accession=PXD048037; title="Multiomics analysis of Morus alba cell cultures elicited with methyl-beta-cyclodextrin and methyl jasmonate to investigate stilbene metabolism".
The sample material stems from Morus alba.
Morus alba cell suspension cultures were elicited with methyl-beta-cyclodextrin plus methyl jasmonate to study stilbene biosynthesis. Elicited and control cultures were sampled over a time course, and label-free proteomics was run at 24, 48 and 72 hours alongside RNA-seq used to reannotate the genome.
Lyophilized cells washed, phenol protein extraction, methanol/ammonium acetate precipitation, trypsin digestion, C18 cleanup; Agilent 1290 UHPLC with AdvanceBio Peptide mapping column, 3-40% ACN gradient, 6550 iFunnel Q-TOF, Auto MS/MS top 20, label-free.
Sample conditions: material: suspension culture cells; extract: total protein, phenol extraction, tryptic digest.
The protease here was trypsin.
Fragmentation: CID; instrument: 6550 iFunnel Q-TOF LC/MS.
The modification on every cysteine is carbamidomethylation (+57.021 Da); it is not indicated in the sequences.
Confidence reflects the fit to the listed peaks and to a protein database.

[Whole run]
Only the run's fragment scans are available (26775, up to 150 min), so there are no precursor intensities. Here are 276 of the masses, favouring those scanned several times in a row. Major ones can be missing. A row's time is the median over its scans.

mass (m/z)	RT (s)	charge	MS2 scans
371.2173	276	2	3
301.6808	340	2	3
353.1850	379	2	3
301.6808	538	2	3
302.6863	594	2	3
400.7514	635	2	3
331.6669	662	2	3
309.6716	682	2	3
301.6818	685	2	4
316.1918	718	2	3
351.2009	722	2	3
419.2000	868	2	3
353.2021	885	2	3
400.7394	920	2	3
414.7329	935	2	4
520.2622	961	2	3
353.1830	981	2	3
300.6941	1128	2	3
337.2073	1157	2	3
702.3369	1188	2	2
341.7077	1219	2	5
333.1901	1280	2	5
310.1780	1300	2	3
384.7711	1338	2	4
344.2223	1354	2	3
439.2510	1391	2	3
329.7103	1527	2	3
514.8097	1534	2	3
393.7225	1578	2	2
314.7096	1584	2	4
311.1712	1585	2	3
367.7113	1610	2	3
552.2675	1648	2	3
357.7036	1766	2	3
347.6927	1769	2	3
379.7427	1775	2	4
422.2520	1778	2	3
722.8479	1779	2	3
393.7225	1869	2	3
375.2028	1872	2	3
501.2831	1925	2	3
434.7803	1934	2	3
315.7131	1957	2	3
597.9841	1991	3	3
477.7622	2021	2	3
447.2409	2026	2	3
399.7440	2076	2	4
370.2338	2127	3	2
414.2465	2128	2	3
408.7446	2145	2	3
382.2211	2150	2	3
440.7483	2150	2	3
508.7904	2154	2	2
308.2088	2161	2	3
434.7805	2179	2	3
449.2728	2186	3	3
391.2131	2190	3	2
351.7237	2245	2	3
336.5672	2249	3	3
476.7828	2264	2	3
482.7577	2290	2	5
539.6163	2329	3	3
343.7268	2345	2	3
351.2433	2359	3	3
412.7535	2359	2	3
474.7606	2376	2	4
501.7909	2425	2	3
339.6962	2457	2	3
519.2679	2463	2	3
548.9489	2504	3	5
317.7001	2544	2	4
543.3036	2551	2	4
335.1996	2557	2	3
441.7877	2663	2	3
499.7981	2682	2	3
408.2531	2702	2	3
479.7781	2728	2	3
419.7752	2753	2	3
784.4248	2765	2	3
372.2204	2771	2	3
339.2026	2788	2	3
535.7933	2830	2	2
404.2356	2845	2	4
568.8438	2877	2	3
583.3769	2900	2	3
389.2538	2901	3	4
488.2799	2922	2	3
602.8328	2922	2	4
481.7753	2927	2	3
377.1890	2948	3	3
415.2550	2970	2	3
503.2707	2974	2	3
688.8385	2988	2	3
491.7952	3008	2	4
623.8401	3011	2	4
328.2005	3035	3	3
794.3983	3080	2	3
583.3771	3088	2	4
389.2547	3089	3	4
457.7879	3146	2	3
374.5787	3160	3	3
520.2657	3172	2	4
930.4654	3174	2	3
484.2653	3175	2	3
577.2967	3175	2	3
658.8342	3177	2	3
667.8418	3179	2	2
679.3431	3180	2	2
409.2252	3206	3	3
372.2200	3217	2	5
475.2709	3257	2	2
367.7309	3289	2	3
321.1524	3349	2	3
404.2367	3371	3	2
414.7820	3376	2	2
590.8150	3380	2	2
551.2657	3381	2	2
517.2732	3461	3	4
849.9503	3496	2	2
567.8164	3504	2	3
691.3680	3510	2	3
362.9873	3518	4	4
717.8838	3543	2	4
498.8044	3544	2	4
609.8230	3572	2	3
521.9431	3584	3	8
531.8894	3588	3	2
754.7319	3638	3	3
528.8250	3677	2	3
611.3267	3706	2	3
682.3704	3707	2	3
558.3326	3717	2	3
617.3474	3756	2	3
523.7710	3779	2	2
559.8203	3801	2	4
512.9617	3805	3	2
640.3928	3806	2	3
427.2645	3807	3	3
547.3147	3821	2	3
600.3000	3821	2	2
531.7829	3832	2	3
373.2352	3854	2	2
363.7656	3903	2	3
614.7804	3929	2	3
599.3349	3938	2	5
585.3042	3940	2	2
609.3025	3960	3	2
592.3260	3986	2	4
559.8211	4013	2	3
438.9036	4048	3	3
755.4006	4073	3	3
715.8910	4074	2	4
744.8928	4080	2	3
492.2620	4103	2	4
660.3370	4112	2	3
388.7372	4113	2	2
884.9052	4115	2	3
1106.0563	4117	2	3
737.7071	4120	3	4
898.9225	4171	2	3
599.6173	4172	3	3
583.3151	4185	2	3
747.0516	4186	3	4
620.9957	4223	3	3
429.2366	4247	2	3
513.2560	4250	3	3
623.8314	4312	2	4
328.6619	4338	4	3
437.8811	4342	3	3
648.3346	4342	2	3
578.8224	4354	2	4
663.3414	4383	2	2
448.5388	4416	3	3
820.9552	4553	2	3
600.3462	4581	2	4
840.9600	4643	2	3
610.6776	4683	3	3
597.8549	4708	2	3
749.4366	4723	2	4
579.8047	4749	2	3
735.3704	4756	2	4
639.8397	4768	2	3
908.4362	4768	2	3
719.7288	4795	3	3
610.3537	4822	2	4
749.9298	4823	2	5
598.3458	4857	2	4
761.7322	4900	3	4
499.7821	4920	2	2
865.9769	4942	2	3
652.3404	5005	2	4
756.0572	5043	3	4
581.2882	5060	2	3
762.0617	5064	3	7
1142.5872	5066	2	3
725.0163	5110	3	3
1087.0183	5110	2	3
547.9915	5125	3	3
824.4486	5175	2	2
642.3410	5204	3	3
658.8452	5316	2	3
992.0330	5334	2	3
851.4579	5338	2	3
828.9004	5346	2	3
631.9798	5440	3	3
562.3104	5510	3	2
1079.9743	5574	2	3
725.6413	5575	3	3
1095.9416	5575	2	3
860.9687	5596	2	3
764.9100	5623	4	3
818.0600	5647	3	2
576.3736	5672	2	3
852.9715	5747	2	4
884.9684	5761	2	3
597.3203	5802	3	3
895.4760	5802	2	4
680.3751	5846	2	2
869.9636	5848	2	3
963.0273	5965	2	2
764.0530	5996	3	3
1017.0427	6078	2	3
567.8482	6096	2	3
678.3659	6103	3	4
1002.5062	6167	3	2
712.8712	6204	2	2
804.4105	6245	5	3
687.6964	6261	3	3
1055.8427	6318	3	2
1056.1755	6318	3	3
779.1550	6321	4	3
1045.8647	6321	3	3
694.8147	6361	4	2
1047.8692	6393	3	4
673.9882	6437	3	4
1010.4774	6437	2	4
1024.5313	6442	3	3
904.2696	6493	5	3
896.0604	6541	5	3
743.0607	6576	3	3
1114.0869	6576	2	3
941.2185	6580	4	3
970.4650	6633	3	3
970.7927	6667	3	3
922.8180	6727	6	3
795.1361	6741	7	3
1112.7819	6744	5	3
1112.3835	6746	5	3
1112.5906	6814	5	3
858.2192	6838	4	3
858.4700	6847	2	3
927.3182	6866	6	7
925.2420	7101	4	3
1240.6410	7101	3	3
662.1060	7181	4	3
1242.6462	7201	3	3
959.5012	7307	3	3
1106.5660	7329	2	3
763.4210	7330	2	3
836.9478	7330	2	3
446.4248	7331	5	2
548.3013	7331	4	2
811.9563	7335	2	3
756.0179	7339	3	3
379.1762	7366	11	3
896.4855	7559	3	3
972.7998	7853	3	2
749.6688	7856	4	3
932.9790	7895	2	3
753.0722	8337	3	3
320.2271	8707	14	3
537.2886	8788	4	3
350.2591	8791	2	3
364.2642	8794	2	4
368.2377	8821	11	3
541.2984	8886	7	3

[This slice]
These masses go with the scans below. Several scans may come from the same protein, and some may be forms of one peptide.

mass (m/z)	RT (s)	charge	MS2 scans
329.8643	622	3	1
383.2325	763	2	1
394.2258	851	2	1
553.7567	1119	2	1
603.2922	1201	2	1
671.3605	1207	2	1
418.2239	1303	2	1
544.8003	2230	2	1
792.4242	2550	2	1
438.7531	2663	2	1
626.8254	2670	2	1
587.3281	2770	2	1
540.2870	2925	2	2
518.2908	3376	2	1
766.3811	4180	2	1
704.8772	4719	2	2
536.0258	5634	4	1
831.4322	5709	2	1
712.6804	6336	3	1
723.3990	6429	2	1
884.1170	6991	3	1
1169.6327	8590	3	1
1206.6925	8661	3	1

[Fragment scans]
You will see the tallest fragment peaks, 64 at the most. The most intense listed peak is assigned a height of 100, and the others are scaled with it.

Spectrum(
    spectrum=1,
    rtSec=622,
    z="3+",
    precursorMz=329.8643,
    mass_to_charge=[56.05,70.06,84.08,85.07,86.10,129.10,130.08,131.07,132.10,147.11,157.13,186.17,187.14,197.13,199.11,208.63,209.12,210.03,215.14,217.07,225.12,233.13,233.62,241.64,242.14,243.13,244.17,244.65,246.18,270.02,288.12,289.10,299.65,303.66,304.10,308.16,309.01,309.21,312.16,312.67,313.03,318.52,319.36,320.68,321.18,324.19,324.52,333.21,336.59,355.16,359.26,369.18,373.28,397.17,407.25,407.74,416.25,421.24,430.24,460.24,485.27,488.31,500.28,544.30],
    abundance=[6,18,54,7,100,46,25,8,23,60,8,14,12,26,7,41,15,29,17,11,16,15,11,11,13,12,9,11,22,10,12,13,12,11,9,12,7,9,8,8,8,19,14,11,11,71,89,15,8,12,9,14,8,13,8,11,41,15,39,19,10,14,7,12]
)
Explained peaks: 147.11: y1 +K | 373.28: y3 +IL | 187.14: y3^2 | 488.31: y4 +D | 430.24: y8^2 | 500.28: b5 | 308.16: b6^2 +D | 421.24: b8^2 +IL | 129.10: y1-18 | 130.08: y1-17 | 355.16: b4-17 | 241.64: b5-18^2 | 299.65: b6-17^2 | 324.19: prec-17^3 | 84.08: imm. K-17 | 86.10: imm. L/I
Interpretation: KGADKDILK [good, 85%]
Source protein: Expansin-like A1 (L484_014354, W9RTP1, Morus notabilis)

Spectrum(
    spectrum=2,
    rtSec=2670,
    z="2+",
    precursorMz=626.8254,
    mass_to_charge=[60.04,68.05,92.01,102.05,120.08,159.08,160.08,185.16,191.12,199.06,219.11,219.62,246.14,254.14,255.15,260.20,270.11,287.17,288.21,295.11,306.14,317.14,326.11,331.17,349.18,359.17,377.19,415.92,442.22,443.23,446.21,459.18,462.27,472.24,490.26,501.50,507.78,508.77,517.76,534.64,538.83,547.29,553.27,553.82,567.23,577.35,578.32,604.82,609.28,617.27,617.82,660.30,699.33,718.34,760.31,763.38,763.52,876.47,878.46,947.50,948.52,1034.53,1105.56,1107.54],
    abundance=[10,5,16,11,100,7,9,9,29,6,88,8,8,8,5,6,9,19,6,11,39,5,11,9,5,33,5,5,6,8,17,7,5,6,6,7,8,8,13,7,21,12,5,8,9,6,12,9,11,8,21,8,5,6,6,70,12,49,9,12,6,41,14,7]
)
Explained peaks: 260.20: y2 +IK | 763.38: y7 | 876.47: y8 +I | 947.50: y9 +A | 1034.53: y10 +S | 517.76: y10^2 | 1105.56: y11 +A | 219.11: b2 +FA | 306.14: b3 +S | 490.26: b5 +AI | 508.77: y10-18^2 | 359.17: b4-18 | 472.24: b5-18 | 191.12: a2 | 462.27: a5 | 617.82: prec-18^2 | 159.08: internal AS | 60.04: imm. S | 120.08: imm. F
Interpretation: FASAISETGEIK [firm, 99%]
Source protein: D-3-phosphoglycerate dehydrogenase (L484_027470, W9RY65, Morus notabilis)

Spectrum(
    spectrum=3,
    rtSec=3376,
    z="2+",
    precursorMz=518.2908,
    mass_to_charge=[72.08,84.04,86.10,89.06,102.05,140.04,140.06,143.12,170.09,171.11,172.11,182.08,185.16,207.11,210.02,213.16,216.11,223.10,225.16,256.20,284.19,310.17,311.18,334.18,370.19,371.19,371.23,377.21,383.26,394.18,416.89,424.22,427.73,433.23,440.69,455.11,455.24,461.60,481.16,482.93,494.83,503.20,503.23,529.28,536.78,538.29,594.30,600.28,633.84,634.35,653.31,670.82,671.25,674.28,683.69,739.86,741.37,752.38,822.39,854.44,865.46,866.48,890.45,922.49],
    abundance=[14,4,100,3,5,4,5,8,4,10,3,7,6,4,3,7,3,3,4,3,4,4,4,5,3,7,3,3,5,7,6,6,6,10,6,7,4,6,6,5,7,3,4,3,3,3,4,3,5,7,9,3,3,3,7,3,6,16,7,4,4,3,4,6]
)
Explained peaks: 310.17: y2 +YK | 538.29: y4 +VE | 653.31: y5 +D | 752.38: y6 +V | 865.46: y7 +I | 433.23: y7^2 | 922.49: y8 +G | 171.11: b2 +LG | 284.19: b3 +I | 383.26: b4 +V | 424.22: y7-18^2 | 143.12: a2 | 256.20: a3 | 213.16: internal IV | 72.08: imm. V | 86.10: imm. L/I | 102.05: imm. E | 172.11: b2 13C
Interpretation: LGIVDVEYK [firm, 99%]
Source protein: Expansin-like A1 (L484_014354, W9RTP1, Morus notabilis)

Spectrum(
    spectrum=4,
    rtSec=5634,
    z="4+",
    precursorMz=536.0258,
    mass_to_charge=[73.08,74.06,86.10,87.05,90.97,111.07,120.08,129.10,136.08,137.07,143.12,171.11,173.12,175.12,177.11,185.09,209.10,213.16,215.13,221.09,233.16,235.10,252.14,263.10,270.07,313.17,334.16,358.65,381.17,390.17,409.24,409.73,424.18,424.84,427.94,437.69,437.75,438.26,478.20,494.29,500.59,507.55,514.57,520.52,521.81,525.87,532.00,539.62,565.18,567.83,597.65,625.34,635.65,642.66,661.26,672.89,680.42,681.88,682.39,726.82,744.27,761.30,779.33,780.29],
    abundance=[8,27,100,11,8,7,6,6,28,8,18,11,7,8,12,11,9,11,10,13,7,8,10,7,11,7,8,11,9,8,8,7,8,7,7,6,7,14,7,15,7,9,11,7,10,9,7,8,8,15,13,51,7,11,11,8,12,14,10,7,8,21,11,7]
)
Explained peaks: 175.12: y1 +R | 680.42: y6 | 409.24: y7^2 +H | 437.75: y8^2 +G | 494.29: y9^2 +I | 567.83: y10^2 +F | 625.34: y11^2 +D | 681.88: y12^2 +L | 761.30: b7-18 | 86.10: imm. L/I | 120.08: imm. F | 136.08: imm. Y
Interpretation: YGLDDNTLDFIGHAIALHR [good, 90%]
Source protein: Guanosine nucleotide diphosphate dissociation inhibitor (L484_020326, W9RN40, Morus notabilis)

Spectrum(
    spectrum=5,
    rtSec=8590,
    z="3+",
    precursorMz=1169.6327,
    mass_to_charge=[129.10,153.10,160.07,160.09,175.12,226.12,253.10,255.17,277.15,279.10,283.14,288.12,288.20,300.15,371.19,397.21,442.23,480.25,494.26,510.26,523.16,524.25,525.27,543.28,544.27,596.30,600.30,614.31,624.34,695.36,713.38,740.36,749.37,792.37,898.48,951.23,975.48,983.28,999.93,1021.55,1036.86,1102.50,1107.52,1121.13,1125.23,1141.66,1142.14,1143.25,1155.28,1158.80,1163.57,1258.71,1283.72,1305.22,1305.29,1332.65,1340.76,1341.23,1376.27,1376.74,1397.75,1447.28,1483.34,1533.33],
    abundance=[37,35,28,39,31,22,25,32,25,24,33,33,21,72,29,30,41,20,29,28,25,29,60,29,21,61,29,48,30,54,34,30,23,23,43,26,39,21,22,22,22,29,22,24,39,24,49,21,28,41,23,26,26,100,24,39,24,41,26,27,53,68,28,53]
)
Explained peaks: none made
Interpretation: unidentified

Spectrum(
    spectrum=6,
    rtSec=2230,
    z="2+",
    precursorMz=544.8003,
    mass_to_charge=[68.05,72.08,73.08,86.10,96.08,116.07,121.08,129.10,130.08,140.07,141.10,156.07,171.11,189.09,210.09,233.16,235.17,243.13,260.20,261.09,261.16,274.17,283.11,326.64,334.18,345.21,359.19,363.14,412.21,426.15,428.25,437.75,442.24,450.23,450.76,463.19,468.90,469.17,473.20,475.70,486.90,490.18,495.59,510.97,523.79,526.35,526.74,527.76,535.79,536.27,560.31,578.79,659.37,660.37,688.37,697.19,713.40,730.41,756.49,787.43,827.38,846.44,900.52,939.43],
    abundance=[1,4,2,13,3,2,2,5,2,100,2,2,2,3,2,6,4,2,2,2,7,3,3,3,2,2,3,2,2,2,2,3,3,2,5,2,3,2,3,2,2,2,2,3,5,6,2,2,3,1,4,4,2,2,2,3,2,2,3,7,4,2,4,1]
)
Explained peaks: 261.16: y2 +NK | 560.31: y5 +EGI | 659.37: y6 +V | 730.41: y7 +A | 787.43: y8 +G | 900.52: y9 +I | 450.76: y9^2 | 189.09: b2 +ST | 359.19: b4 +IG | 412.21: b5-18 | 535.79: prec-18^2 | 72.08: imm. V | 86.10: imm. L/I
Interpretation: STIGAVEGINK [firm, 99%]
Source protein: Cysteine proteinase RD21a (L484_027445, W9RY43, Morus notabilis)

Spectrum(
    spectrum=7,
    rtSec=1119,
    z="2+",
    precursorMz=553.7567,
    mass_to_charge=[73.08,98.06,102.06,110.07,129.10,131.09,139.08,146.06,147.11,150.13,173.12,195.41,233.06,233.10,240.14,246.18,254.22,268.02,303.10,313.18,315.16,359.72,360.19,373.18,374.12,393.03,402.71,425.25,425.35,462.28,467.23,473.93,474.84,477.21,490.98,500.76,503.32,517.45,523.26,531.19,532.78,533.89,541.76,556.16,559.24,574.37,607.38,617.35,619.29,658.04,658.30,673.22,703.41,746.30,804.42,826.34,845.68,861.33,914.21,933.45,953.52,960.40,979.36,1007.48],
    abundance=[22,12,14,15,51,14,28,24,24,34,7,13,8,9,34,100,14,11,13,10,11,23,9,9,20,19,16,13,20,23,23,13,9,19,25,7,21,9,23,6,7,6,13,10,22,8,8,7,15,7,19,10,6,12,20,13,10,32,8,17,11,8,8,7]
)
Explained peaks: 147.11: y1 +K | 246.18: y2 +V | 619.29: y5 +EED | 804.42: y7 +GK | 402.71: y7^2 | 933.45: y8 +E | 467.23: y8^2 | 303.10: b2 +[Acetyl]-ME | 746.30: b6 | 861.33: b7 +D | 960.40: b8 +V | 129.10: y1-18 | 102.06: imm. E
Interpretation: [Acetyl]-MEGKEEDVK [firm, 99%]
Source protein: Putative aquaporin PIP1-4 (L484_024265, W9QHC5, Morus notabilis)

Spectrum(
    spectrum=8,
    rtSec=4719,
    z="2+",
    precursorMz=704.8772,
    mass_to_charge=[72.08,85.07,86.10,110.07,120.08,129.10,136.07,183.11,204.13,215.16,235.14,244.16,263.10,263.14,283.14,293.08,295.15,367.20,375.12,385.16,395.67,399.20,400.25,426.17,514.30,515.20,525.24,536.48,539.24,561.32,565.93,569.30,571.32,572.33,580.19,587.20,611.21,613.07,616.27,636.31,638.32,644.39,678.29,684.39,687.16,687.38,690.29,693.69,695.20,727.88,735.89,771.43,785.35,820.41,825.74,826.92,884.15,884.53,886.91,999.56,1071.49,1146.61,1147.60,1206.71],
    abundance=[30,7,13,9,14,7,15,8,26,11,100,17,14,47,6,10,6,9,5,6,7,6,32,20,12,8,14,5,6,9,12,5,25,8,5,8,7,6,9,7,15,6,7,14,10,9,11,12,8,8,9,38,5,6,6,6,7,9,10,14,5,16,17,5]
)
Explained peaks: 204.13: y2 +GK | 400.25: y4 +PV | 514.30: y5 +N | 571.32: y6 +G | 684.39: y7 +I | 771.43: y8 +S | 884.53: y9 +I | 999.56: y10 +D | 1146.61: y11 +F | 263.14: b2 +VY | 525.24: b4 +FD | 638.32: b5 +I | 820.41: b7-18 | 235.14: a2 | 263.10: internal FD | 426.17: internal YFD | 72.08: imm. V | 86.10: imm. L/I | 120.08: imm. F | 136.07: imm. Y
Interpretation: VYFDISIGNPVGK [firm, 99%]
Source protein: Peptidyl-prolyl cis-trans isomerase (L484_017475, W9QW97, Morus notabilis)

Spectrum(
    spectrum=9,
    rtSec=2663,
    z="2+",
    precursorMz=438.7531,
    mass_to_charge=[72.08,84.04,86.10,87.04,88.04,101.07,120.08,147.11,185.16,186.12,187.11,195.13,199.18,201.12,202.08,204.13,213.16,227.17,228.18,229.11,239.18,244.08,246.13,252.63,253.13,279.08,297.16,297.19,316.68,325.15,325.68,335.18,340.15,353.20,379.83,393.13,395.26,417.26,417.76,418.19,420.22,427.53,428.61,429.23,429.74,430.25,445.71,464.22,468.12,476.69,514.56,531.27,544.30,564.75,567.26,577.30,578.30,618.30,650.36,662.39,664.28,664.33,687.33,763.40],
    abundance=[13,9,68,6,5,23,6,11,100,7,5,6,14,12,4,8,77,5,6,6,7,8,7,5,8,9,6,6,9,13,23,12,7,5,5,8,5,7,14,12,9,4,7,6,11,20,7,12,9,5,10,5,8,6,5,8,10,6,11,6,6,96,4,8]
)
Explained peaks: 147.11: y1 +K | 204.13: y2 +G | 335.18: y3 +M | 464.22: y4 +E | 577.30: y5 +L | 664.33: y6 +S | 763.40: y7 +V | 213.16: b2 +LV | 186.12: y2-18 | 187.11: y2-17 | 185.16: a2 | 429.74: prec-18^2 | 201.12: internal SL | 72.08: imm. V | 84.04: imm. E-18 | 86.10: imm. L/I
Interpretation: LVSLEMGK [good, 90%]
Source protein: aldehyde dehydrogenase (NAD(+)) (L484_027409, W9QSH7, Morus notabilis)

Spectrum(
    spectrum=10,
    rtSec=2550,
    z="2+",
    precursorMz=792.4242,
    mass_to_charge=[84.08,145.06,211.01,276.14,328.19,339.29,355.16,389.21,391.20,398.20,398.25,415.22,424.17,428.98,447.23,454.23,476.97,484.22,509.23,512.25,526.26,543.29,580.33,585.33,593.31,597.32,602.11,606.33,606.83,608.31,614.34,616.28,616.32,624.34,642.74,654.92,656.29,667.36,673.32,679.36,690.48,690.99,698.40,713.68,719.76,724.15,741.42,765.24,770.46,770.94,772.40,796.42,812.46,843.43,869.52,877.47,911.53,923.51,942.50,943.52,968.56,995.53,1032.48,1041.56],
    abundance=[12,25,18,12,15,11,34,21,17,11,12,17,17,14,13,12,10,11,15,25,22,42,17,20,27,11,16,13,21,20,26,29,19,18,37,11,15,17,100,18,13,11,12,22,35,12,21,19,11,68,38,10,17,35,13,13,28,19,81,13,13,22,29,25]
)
Explained peaks: 673.32: y7 | 772.40: y8 +V | 843.43: y9 +A | 942.50: y10 +V | 1041.56: y11 +V | 585.33: y12^2 +K | 543.29: b5 | 741.42: b7 +VV | 812.46: b8 +A | 911.53: b9 +V | 968.56: b10 +G | 526.26: b5-17 | 624.34: b6-18
Interpretation: [Carbamyl]-LNSGKVVAVGPGATDR [speculative, 35%]
Source protein: Protein groES (L484_013551, W9R2W1, Morus notabilis), if the peptide is right

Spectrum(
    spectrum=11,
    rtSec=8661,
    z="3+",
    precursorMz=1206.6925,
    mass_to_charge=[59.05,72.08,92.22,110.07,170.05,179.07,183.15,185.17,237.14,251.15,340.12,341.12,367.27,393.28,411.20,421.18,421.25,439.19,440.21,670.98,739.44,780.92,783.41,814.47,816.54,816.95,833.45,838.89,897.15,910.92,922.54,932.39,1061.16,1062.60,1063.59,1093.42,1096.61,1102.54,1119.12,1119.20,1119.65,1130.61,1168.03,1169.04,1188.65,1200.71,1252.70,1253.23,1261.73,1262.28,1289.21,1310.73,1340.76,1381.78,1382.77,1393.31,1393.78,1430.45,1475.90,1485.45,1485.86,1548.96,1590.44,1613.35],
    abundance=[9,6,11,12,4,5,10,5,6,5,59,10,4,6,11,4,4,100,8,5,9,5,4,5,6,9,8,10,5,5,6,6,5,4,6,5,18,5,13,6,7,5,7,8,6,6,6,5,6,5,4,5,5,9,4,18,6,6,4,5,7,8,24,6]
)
Explained peaks: 1096.61: y11 | 1381.78: y14 +ATI | 922.54: y18^2 | 1393.31: y27^2 | 1590.44: y31^2 | 340.12: b3 +DSH | 439.19: b4 +V | 833.45: b8 | 1310.73: b13 | 814.47: b16^2 +FAV | 1062.60: b20^2 | 1261.73: b24^2 | 421.18: b4-18 | 1252.70: b24-18^2 | 411.20: a4 | 1200.71: prec-18^3 | 237.14: internal HV | 72.08: imm. V
Interpretation: DSHVPILAPLPIGFAVFLVHLATIPITGTGINPAR [good, 90%]
Source protein: Putative aquaporin PIP1-4 (L484_024265, W9QHC5, Morus notabilis)

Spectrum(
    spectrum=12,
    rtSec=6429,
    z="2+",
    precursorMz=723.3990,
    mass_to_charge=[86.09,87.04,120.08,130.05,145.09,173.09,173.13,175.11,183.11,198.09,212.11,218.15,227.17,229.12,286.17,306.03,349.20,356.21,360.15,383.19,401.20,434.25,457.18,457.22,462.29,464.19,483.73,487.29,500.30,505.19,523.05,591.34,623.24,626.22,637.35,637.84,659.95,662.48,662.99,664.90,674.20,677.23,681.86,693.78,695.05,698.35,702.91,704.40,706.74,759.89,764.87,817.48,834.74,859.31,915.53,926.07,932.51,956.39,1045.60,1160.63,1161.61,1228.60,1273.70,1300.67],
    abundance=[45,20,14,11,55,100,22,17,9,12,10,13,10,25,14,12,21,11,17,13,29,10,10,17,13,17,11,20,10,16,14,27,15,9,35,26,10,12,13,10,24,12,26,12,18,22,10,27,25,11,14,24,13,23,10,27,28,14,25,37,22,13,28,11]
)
Explained peaks: 218.15: y2 +AK | 704.40: y6 | 817.48: y7 +L | 932.51: y8 +D | 1045.60: y9 +L | 1160.63: y10 +D | 1273.70: y11 +L | 637.35: y11^2 | 173.09: b2 +TA | 286.17: b3 +L | 401.20: b4 +D | 383.19: b4-18 | 145.09: a2 | 457.22: internal LDLD | 86.09: imm. L/I
Interpretation: TALDLDLLEIMAK [firm, 99%]
Source protein: Caffeic acid 3-O-methyltransferase (L484_002595, W9RKB7, Morus notabilis)

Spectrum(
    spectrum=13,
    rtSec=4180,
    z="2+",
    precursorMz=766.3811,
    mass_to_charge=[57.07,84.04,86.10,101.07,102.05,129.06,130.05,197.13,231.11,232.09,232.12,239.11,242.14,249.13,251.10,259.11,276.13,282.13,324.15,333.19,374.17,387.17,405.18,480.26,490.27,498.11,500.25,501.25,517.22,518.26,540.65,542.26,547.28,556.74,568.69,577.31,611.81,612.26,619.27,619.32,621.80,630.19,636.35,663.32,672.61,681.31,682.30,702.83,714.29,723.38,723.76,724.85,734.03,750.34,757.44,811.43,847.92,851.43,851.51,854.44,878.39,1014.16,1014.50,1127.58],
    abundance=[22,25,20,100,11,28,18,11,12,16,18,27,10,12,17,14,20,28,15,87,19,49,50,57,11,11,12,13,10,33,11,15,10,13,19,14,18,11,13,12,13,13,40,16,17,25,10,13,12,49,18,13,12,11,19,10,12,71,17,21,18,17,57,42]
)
Explained peaks: 333.19: y3 +TGR | 480.26: y4 +F | 636.35: y6 +GV | 723.38: y7 +S | 851.43: y8 +Q | 1014.50: y9 +Y | 1127.58: y10 +L | 405.18: b3 +EFQ | 518.26: b4 +L | 619.32: y6-17 | 259.11: b2-18 | 500.25: b4-18 | 249.13: a2 | 276.13: internal FQ | 84.04: imm. E-18 | 86.10: imm. L/I | 101.07: imm. Q
Interpretation: EFQLYQSGVFTGR [firm, 99%]
Source protein: Cysteine proteinase RD21a (L484_027445, W9RY43, Morus notabilis)

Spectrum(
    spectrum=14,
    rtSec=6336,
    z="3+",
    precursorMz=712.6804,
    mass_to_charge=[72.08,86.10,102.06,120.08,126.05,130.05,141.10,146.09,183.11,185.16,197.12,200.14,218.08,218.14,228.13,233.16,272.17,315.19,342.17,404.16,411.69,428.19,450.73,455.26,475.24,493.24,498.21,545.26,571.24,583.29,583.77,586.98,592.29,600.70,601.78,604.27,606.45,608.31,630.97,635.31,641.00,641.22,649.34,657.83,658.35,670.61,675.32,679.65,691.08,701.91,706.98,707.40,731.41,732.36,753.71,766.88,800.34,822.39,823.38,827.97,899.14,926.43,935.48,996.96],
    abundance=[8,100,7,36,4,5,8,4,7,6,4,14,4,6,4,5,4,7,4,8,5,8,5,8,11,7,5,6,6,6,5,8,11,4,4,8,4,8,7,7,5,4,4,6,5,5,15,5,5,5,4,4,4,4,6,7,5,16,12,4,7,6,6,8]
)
Explained peaks: 475.24: y3 +WNR | 675.32: y5 +AE | 822.39: y6 +F | 411.69: y6^2 | 935.48: y7 +I | 926.43: y16^2 | 342.17: b4 | 455.26: b5 +L | 732.36: y12-17^2 | 200.14: a2 | 86.10: imm. L/I | 102.06: imm. E | 120.08: imm. F
Interpretation: NIGGLSNSELSEIFAEWNR [good, 90%]
Source protein: 6-phosphogluconate dehydrogenase, decarboxylating (L484_012090, W9S0V2, Morus notabilis)

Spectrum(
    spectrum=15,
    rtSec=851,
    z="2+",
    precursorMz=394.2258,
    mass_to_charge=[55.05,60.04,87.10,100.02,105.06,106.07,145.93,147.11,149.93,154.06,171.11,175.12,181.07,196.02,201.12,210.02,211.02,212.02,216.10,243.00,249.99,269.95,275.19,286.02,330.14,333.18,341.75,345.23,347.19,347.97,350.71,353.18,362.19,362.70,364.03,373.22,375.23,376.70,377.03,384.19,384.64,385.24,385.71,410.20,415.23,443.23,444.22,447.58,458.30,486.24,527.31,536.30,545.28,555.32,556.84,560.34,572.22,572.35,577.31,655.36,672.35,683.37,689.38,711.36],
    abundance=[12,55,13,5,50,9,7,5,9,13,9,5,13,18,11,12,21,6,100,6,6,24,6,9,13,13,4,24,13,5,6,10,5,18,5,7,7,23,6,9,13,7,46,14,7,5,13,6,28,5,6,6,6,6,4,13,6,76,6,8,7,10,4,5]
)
Explained peaks: 175.12: y1 +R | 345.23: y3 +AV | 458.30: y4 +L | 572.35: y5 +N | 350.71: y6^2 +Q | 216.10: b2 +SQ | 330.14: b3 +N | 443.23: b4 +L | 555.32: y5-17 | 683.37: y6-17 | 415.23: a4 | 385.71: prec-17^2 | 60.04: imm. S
Interpretation: SQNLAVR [good, 85%]
Source protein: Expansin-like A1 (L484_014354, W9RTP1, Morus notabilis)

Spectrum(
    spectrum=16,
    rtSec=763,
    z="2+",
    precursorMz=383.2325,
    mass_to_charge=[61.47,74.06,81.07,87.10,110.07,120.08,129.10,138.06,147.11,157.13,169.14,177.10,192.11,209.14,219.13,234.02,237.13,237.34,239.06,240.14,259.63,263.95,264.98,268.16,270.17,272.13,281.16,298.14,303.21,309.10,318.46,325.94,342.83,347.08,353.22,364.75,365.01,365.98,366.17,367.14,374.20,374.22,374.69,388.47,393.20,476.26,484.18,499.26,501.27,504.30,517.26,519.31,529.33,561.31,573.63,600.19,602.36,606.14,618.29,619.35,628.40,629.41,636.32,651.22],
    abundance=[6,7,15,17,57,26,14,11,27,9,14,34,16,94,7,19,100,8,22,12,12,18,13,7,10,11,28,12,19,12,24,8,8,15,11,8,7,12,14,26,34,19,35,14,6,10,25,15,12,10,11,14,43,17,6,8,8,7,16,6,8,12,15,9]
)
Explained peaks: 147.11: y1 +K | 529.33: y5 | 628.40: y6 +V | 237.13: b2 +HV | 619.35: b6 | 209.14: a2 | 374.22: prec-18^2 | 268.16: internal VPA | 110.07: imm. H
Interpretation: HVPATLK [fair, 75%]
Source protein: Rubber elongation factor (C9E7B4, Morus alba), if the peptide is right

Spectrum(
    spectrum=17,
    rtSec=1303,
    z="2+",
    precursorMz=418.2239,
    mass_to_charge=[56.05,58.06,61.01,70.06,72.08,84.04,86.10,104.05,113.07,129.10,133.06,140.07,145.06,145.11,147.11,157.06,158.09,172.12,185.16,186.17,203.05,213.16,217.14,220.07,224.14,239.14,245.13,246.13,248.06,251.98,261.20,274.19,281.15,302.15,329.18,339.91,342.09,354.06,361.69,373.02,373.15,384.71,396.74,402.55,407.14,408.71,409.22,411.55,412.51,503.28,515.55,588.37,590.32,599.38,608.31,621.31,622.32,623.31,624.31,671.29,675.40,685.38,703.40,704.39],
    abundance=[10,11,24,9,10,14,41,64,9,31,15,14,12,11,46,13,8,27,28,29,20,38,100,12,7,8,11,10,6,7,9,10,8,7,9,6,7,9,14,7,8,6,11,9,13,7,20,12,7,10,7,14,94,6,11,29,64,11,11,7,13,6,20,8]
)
Explained peaks: 147.11: y1 +K | 503.28: y4 +DIQ | 590.32: y5 +S | 703.40: y6 +I | 245.13: b2 +MI | 129.10: y1-18 | 685.38: y6-18 | 217.14: a2 | 84.04: imm. Q-17 | 86.10: imm. L/I | 104.05: imm. M
Interpretation: MISDIQK selected as M+1 [good, 90%]
Source protein: a variant or close relative of RNA helicase (L484_013471, W9QZE3, Morus notabilis)

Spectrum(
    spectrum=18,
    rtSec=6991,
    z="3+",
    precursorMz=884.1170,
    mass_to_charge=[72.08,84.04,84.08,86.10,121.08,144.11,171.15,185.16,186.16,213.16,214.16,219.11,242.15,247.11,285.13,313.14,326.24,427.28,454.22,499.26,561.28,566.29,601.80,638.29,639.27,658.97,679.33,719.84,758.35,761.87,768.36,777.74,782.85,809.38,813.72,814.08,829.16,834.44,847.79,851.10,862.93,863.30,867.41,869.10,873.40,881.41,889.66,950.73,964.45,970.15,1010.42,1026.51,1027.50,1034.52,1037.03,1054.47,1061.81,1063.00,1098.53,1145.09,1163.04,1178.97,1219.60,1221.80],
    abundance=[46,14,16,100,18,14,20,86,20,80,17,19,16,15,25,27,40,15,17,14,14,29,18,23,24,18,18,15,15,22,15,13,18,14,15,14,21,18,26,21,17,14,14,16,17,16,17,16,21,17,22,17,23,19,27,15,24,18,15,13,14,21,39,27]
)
Explained peaks: none made
Interpretation: not identified

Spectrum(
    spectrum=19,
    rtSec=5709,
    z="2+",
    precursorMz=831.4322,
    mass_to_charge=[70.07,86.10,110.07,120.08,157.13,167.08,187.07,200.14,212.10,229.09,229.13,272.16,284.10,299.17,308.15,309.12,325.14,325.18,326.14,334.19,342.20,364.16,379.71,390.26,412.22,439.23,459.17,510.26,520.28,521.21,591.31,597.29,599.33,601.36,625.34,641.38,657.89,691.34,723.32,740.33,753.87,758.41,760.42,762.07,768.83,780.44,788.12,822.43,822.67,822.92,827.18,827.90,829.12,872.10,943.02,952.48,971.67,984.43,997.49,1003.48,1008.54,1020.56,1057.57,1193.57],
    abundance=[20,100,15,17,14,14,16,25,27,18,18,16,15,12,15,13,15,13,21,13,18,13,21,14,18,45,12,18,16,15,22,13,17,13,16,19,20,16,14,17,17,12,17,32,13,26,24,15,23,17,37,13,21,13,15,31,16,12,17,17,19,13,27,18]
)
Explained peaks: 591.31: y5 | 952.48: y8 +FVD | 212.10: b2 +NP | 326.14: b3 +N | 439.23: b4 +L | 510.26: b5 +A | 597.29: b6 +S | 200.14: y2-18 | 309.12: b3-17 | 822.43: prec-18^2 | 822.92: prec-17^2 | 272.16: internal LAS | 299.17: internal NLA | 70.07: imm. P | 86.10: imm. L/I | 120.08: imm. F
Interpretation: NPNLASLFVDPEFAK [firm, 99%]
Source protein: 6-phosphogluconate dehydrogenase, decarboxylating (L484_012090, W9S0V2, Morus notabilis)

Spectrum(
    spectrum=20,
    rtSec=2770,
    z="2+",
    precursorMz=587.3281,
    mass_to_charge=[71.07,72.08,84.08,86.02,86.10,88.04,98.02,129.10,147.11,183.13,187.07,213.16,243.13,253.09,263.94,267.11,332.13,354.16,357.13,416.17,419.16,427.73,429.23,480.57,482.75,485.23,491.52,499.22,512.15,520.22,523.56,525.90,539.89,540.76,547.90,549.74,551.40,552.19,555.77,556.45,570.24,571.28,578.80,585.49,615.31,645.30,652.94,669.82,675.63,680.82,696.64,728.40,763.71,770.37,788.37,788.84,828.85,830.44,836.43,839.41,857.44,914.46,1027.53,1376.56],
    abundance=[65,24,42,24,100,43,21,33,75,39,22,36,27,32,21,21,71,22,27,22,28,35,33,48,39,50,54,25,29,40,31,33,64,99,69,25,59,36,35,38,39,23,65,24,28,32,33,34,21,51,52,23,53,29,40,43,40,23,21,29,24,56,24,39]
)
Explained peaks: 615.31: b5 | 728.40: b6 +L | 857.44: b7 +E | 914.46: b8 +G | 1027.53: b9 +I | 429.23: y4-17 | 839.41: b7-18 | 578.80: prec-17^2 | 84.08: imm. K-17 | 86.10: imm. L/I
Interpretation: RDELTLEGIK [tentative, 60%]
Source protein: RNA helicase (L484_013471, W9QZE3, Morus notabilis), if the peptide is right

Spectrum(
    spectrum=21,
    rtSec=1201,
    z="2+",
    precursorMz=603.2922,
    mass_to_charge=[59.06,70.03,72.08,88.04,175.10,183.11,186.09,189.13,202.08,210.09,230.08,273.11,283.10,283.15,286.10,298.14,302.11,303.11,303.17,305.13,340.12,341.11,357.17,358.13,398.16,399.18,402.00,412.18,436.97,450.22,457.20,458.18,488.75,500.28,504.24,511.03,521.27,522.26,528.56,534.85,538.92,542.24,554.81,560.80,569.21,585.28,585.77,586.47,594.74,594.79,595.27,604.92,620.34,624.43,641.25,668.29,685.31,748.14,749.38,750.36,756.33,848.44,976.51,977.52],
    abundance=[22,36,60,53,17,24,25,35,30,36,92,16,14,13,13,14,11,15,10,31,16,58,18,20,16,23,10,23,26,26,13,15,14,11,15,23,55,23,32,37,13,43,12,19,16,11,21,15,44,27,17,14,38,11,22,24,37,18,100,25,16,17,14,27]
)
Explained peaks: 521.27: y5 | 620.34: y6 +V | 749.38: y7 +E | 848.44: y8 +V | 976.51: y10 +AG | 488.75: y10^2 | 230.08: b2 +DN | 358.13: b4 +AG | 457.20: b5 +V | 685.31: b7 +EV | 504.24: y5-17 | 283.10: b3-18 | 340.12: b4-18 | 341.11: b4-17 | 569.21: b6-17 | 668.29: b7-17 | 202.08: a2 | 594.79: prec-17^2 | 186.09: internal NA | 357.17: internal AGVE | 72.08: imm. V
Interpretation: DNAGVEVASSTR [fair, 65%]
Source protein: Triosephosphate isomerase (L484_025239, W9S4U6, Morus notabilis), if the peptide is right

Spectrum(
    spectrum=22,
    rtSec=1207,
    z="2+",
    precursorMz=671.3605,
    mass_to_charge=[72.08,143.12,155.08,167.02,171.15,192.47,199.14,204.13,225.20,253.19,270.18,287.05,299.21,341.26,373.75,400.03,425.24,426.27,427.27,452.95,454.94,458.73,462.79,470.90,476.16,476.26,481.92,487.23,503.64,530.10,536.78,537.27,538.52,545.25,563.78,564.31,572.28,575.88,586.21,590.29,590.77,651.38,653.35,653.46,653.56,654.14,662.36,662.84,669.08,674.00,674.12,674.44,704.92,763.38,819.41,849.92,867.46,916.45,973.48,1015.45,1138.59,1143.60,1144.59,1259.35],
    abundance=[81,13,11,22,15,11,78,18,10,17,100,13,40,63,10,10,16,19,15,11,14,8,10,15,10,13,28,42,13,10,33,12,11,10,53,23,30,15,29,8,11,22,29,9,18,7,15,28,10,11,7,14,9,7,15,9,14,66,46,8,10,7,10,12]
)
Explained peaks: 204.13: y2 +GK | 590.29: y5 +DRD | 819.41: y8 +GAT | 916.45: y9 +P | 458.73: y9^2 | 973.48: y10 +G | 487.23: y10^2 | 536.78: y11^2 +V | 572.28: y12^2 +A | 199.14: b2 +VV | 270.18: b3 +A | 426.27: b5 +VG | 651.38: b8 +PGA | 867.46: b10 +TD | 1138.59: b12 +RD | 563.78: y12-17^2 | 171.15: a2 | 662.36: prec-18^2 | 662.84: prec-17^2 | 72.08: imm. V
Interpretation: VVAVGPGATDRDGK [firm, 99%]
Source protein: Protein groES (L484_013551, W9R2W1, Morus notabilis)

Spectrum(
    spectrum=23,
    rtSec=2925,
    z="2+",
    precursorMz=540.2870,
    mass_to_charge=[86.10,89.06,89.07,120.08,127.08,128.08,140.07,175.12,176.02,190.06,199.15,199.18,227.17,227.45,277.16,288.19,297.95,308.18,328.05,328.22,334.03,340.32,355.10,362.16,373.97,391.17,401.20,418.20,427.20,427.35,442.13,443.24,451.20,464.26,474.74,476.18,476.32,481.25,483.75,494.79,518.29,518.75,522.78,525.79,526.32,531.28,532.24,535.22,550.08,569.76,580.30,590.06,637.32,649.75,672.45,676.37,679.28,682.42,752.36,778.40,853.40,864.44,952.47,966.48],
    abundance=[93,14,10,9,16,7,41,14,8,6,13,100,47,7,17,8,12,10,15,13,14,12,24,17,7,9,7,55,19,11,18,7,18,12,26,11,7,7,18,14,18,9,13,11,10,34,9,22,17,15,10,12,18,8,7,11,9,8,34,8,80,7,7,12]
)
Explained peaks: 175.12: y1 +R | 580.30: y4 +YEL | 637.32: y5 +G | 752.36: y6 +D | 853.40: y7 +T | 427.20: y7^2 | 966.48: y8 +L | 483.75: y8^2 | 227.17: b2 +IL | 328.22: b3 +T | 443.24: b4 +D | 418.20: y7-18^2 | 474.74: y8-18^2 | 199.18: a2 | 531.28: prec-18^2 | 86.10: imm. L/I
Interpretation: ILTDGYELR [good, 90%]
Source protein: Cell division cycle 5-like protein (L484_024515, W9RI03, Morus notabilis)

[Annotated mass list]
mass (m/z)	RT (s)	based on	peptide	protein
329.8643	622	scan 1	KGADKDILK	Expansin-like A1 (W9RTP1)
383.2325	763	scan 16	HVPATLK (uncertain)	Rubber elongation factor (C9E7B4), if the peptide is right
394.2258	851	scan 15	SQNLAVR	Expansin-like A1 (W9RTP1)
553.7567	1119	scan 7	[Acetyl]-MEGKEEDVK	Putative aquaporin PIP1-4 (W9QHC5)
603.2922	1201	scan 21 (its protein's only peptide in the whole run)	DNAGVEVASSTR (uncertain)	Triosephosphate isomerase (W9S4U6), if the peptide is right (rests on one peptide)
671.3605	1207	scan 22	VVAVGPGATDRDGK	Protein groES (W9R2W1)
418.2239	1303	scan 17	MISDIQK selected as M+1	a variant or close relative of RNA helicase (W9QZE3)
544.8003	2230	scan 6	STIGAVEGINK	Cysteine proteinase RD21a (W9RY43)
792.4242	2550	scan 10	[Carbamyl]-LNSGKVVAVGPGATDR (only a guess)	Protein groES (W9R2W1), if the peptide is right
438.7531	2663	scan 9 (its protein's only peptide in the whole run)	LVSLEMGK	aldehyde dehydrogenase (NAD(+)) (W9QSH7) (rests on one peptide)
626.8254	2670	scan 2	FASAISETGEIK	D-3-phosphoglycerate dehydrogenase (W9RY65)
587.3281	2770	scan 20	RDELTLEGIK (uncertain)	RNA helicase (W9QZE3), if the peptide is right
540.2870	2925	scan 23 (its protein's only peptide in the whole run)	ILTDGYELR	Cell division cycle 5-like protein (W9RI03) (rests on one peptide)
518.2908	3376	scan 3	LGIVDVEYK	Expansin-like A1 (W9RTP1)
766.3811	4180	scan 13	EFQLYQSGVFTGR	Cysteine proteinase RD21a (W9RY43)
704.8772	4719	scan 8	VYFDISIGNPVGK	Peptidyl-prolyl cis-trans isomerase (W9QW97)
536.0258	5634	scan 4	YGLDDNTLDFIGHAIALHR	Guanosine nucleotide diphosphate dissociation inhibitor (W9RN40)
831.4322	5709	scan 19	NPNLASLFVDPEFAK	6-phosphogluconate dehydrogenase, decarboxylating (W9S0V2)
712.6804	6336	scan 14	NIGGLSNSELSEIFAEWNR	6-phosphogluconate dehydrogenase, decarboxylating (W9S0V2)
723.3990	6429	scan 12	TALDLDLLEIMAK	Caffeic acid 3-O-methyltransferase (W9RKB7)
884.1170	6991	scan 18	unassigned	-
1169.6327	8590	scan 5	unassigned	-
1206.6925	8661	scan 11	DSHVPILAPLPIGFAVFLVHLATIPITGTGINPAR	Putative aquaporin PIP1-4 (W9QHC5)

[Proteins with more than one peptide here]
- Scans 1, 3 and 15: 3 peptides of Expansin-like A1 (L484_014354, W9RTP1, Morus notabilis). These scans cover residues 118-135 and 143-149 of its 261 residues.
- Scans 6 and 13: 2 peptides of Cysteine proteinase RD21a (L484_027445, W9RY43, Morus notabilis). These scans cover residues 173-183 and 286-298 of its 476 residues.
- Scans 7 and 11: 2 peptides of Putative aquaporin PIP1-4 (L484_024265, W9QHC5, Morus notabilis). These scans cover residues 1-9 and 205-239 of its 287 residues.
- Scans 14 and 19: 2 peptides of 6-phosphogluconate dehydrogenase, decarboxylating (L484_012090, W9S0V2, Morus notabilis). These scans cover residues 212-230 and 395-409 of its 495 residues.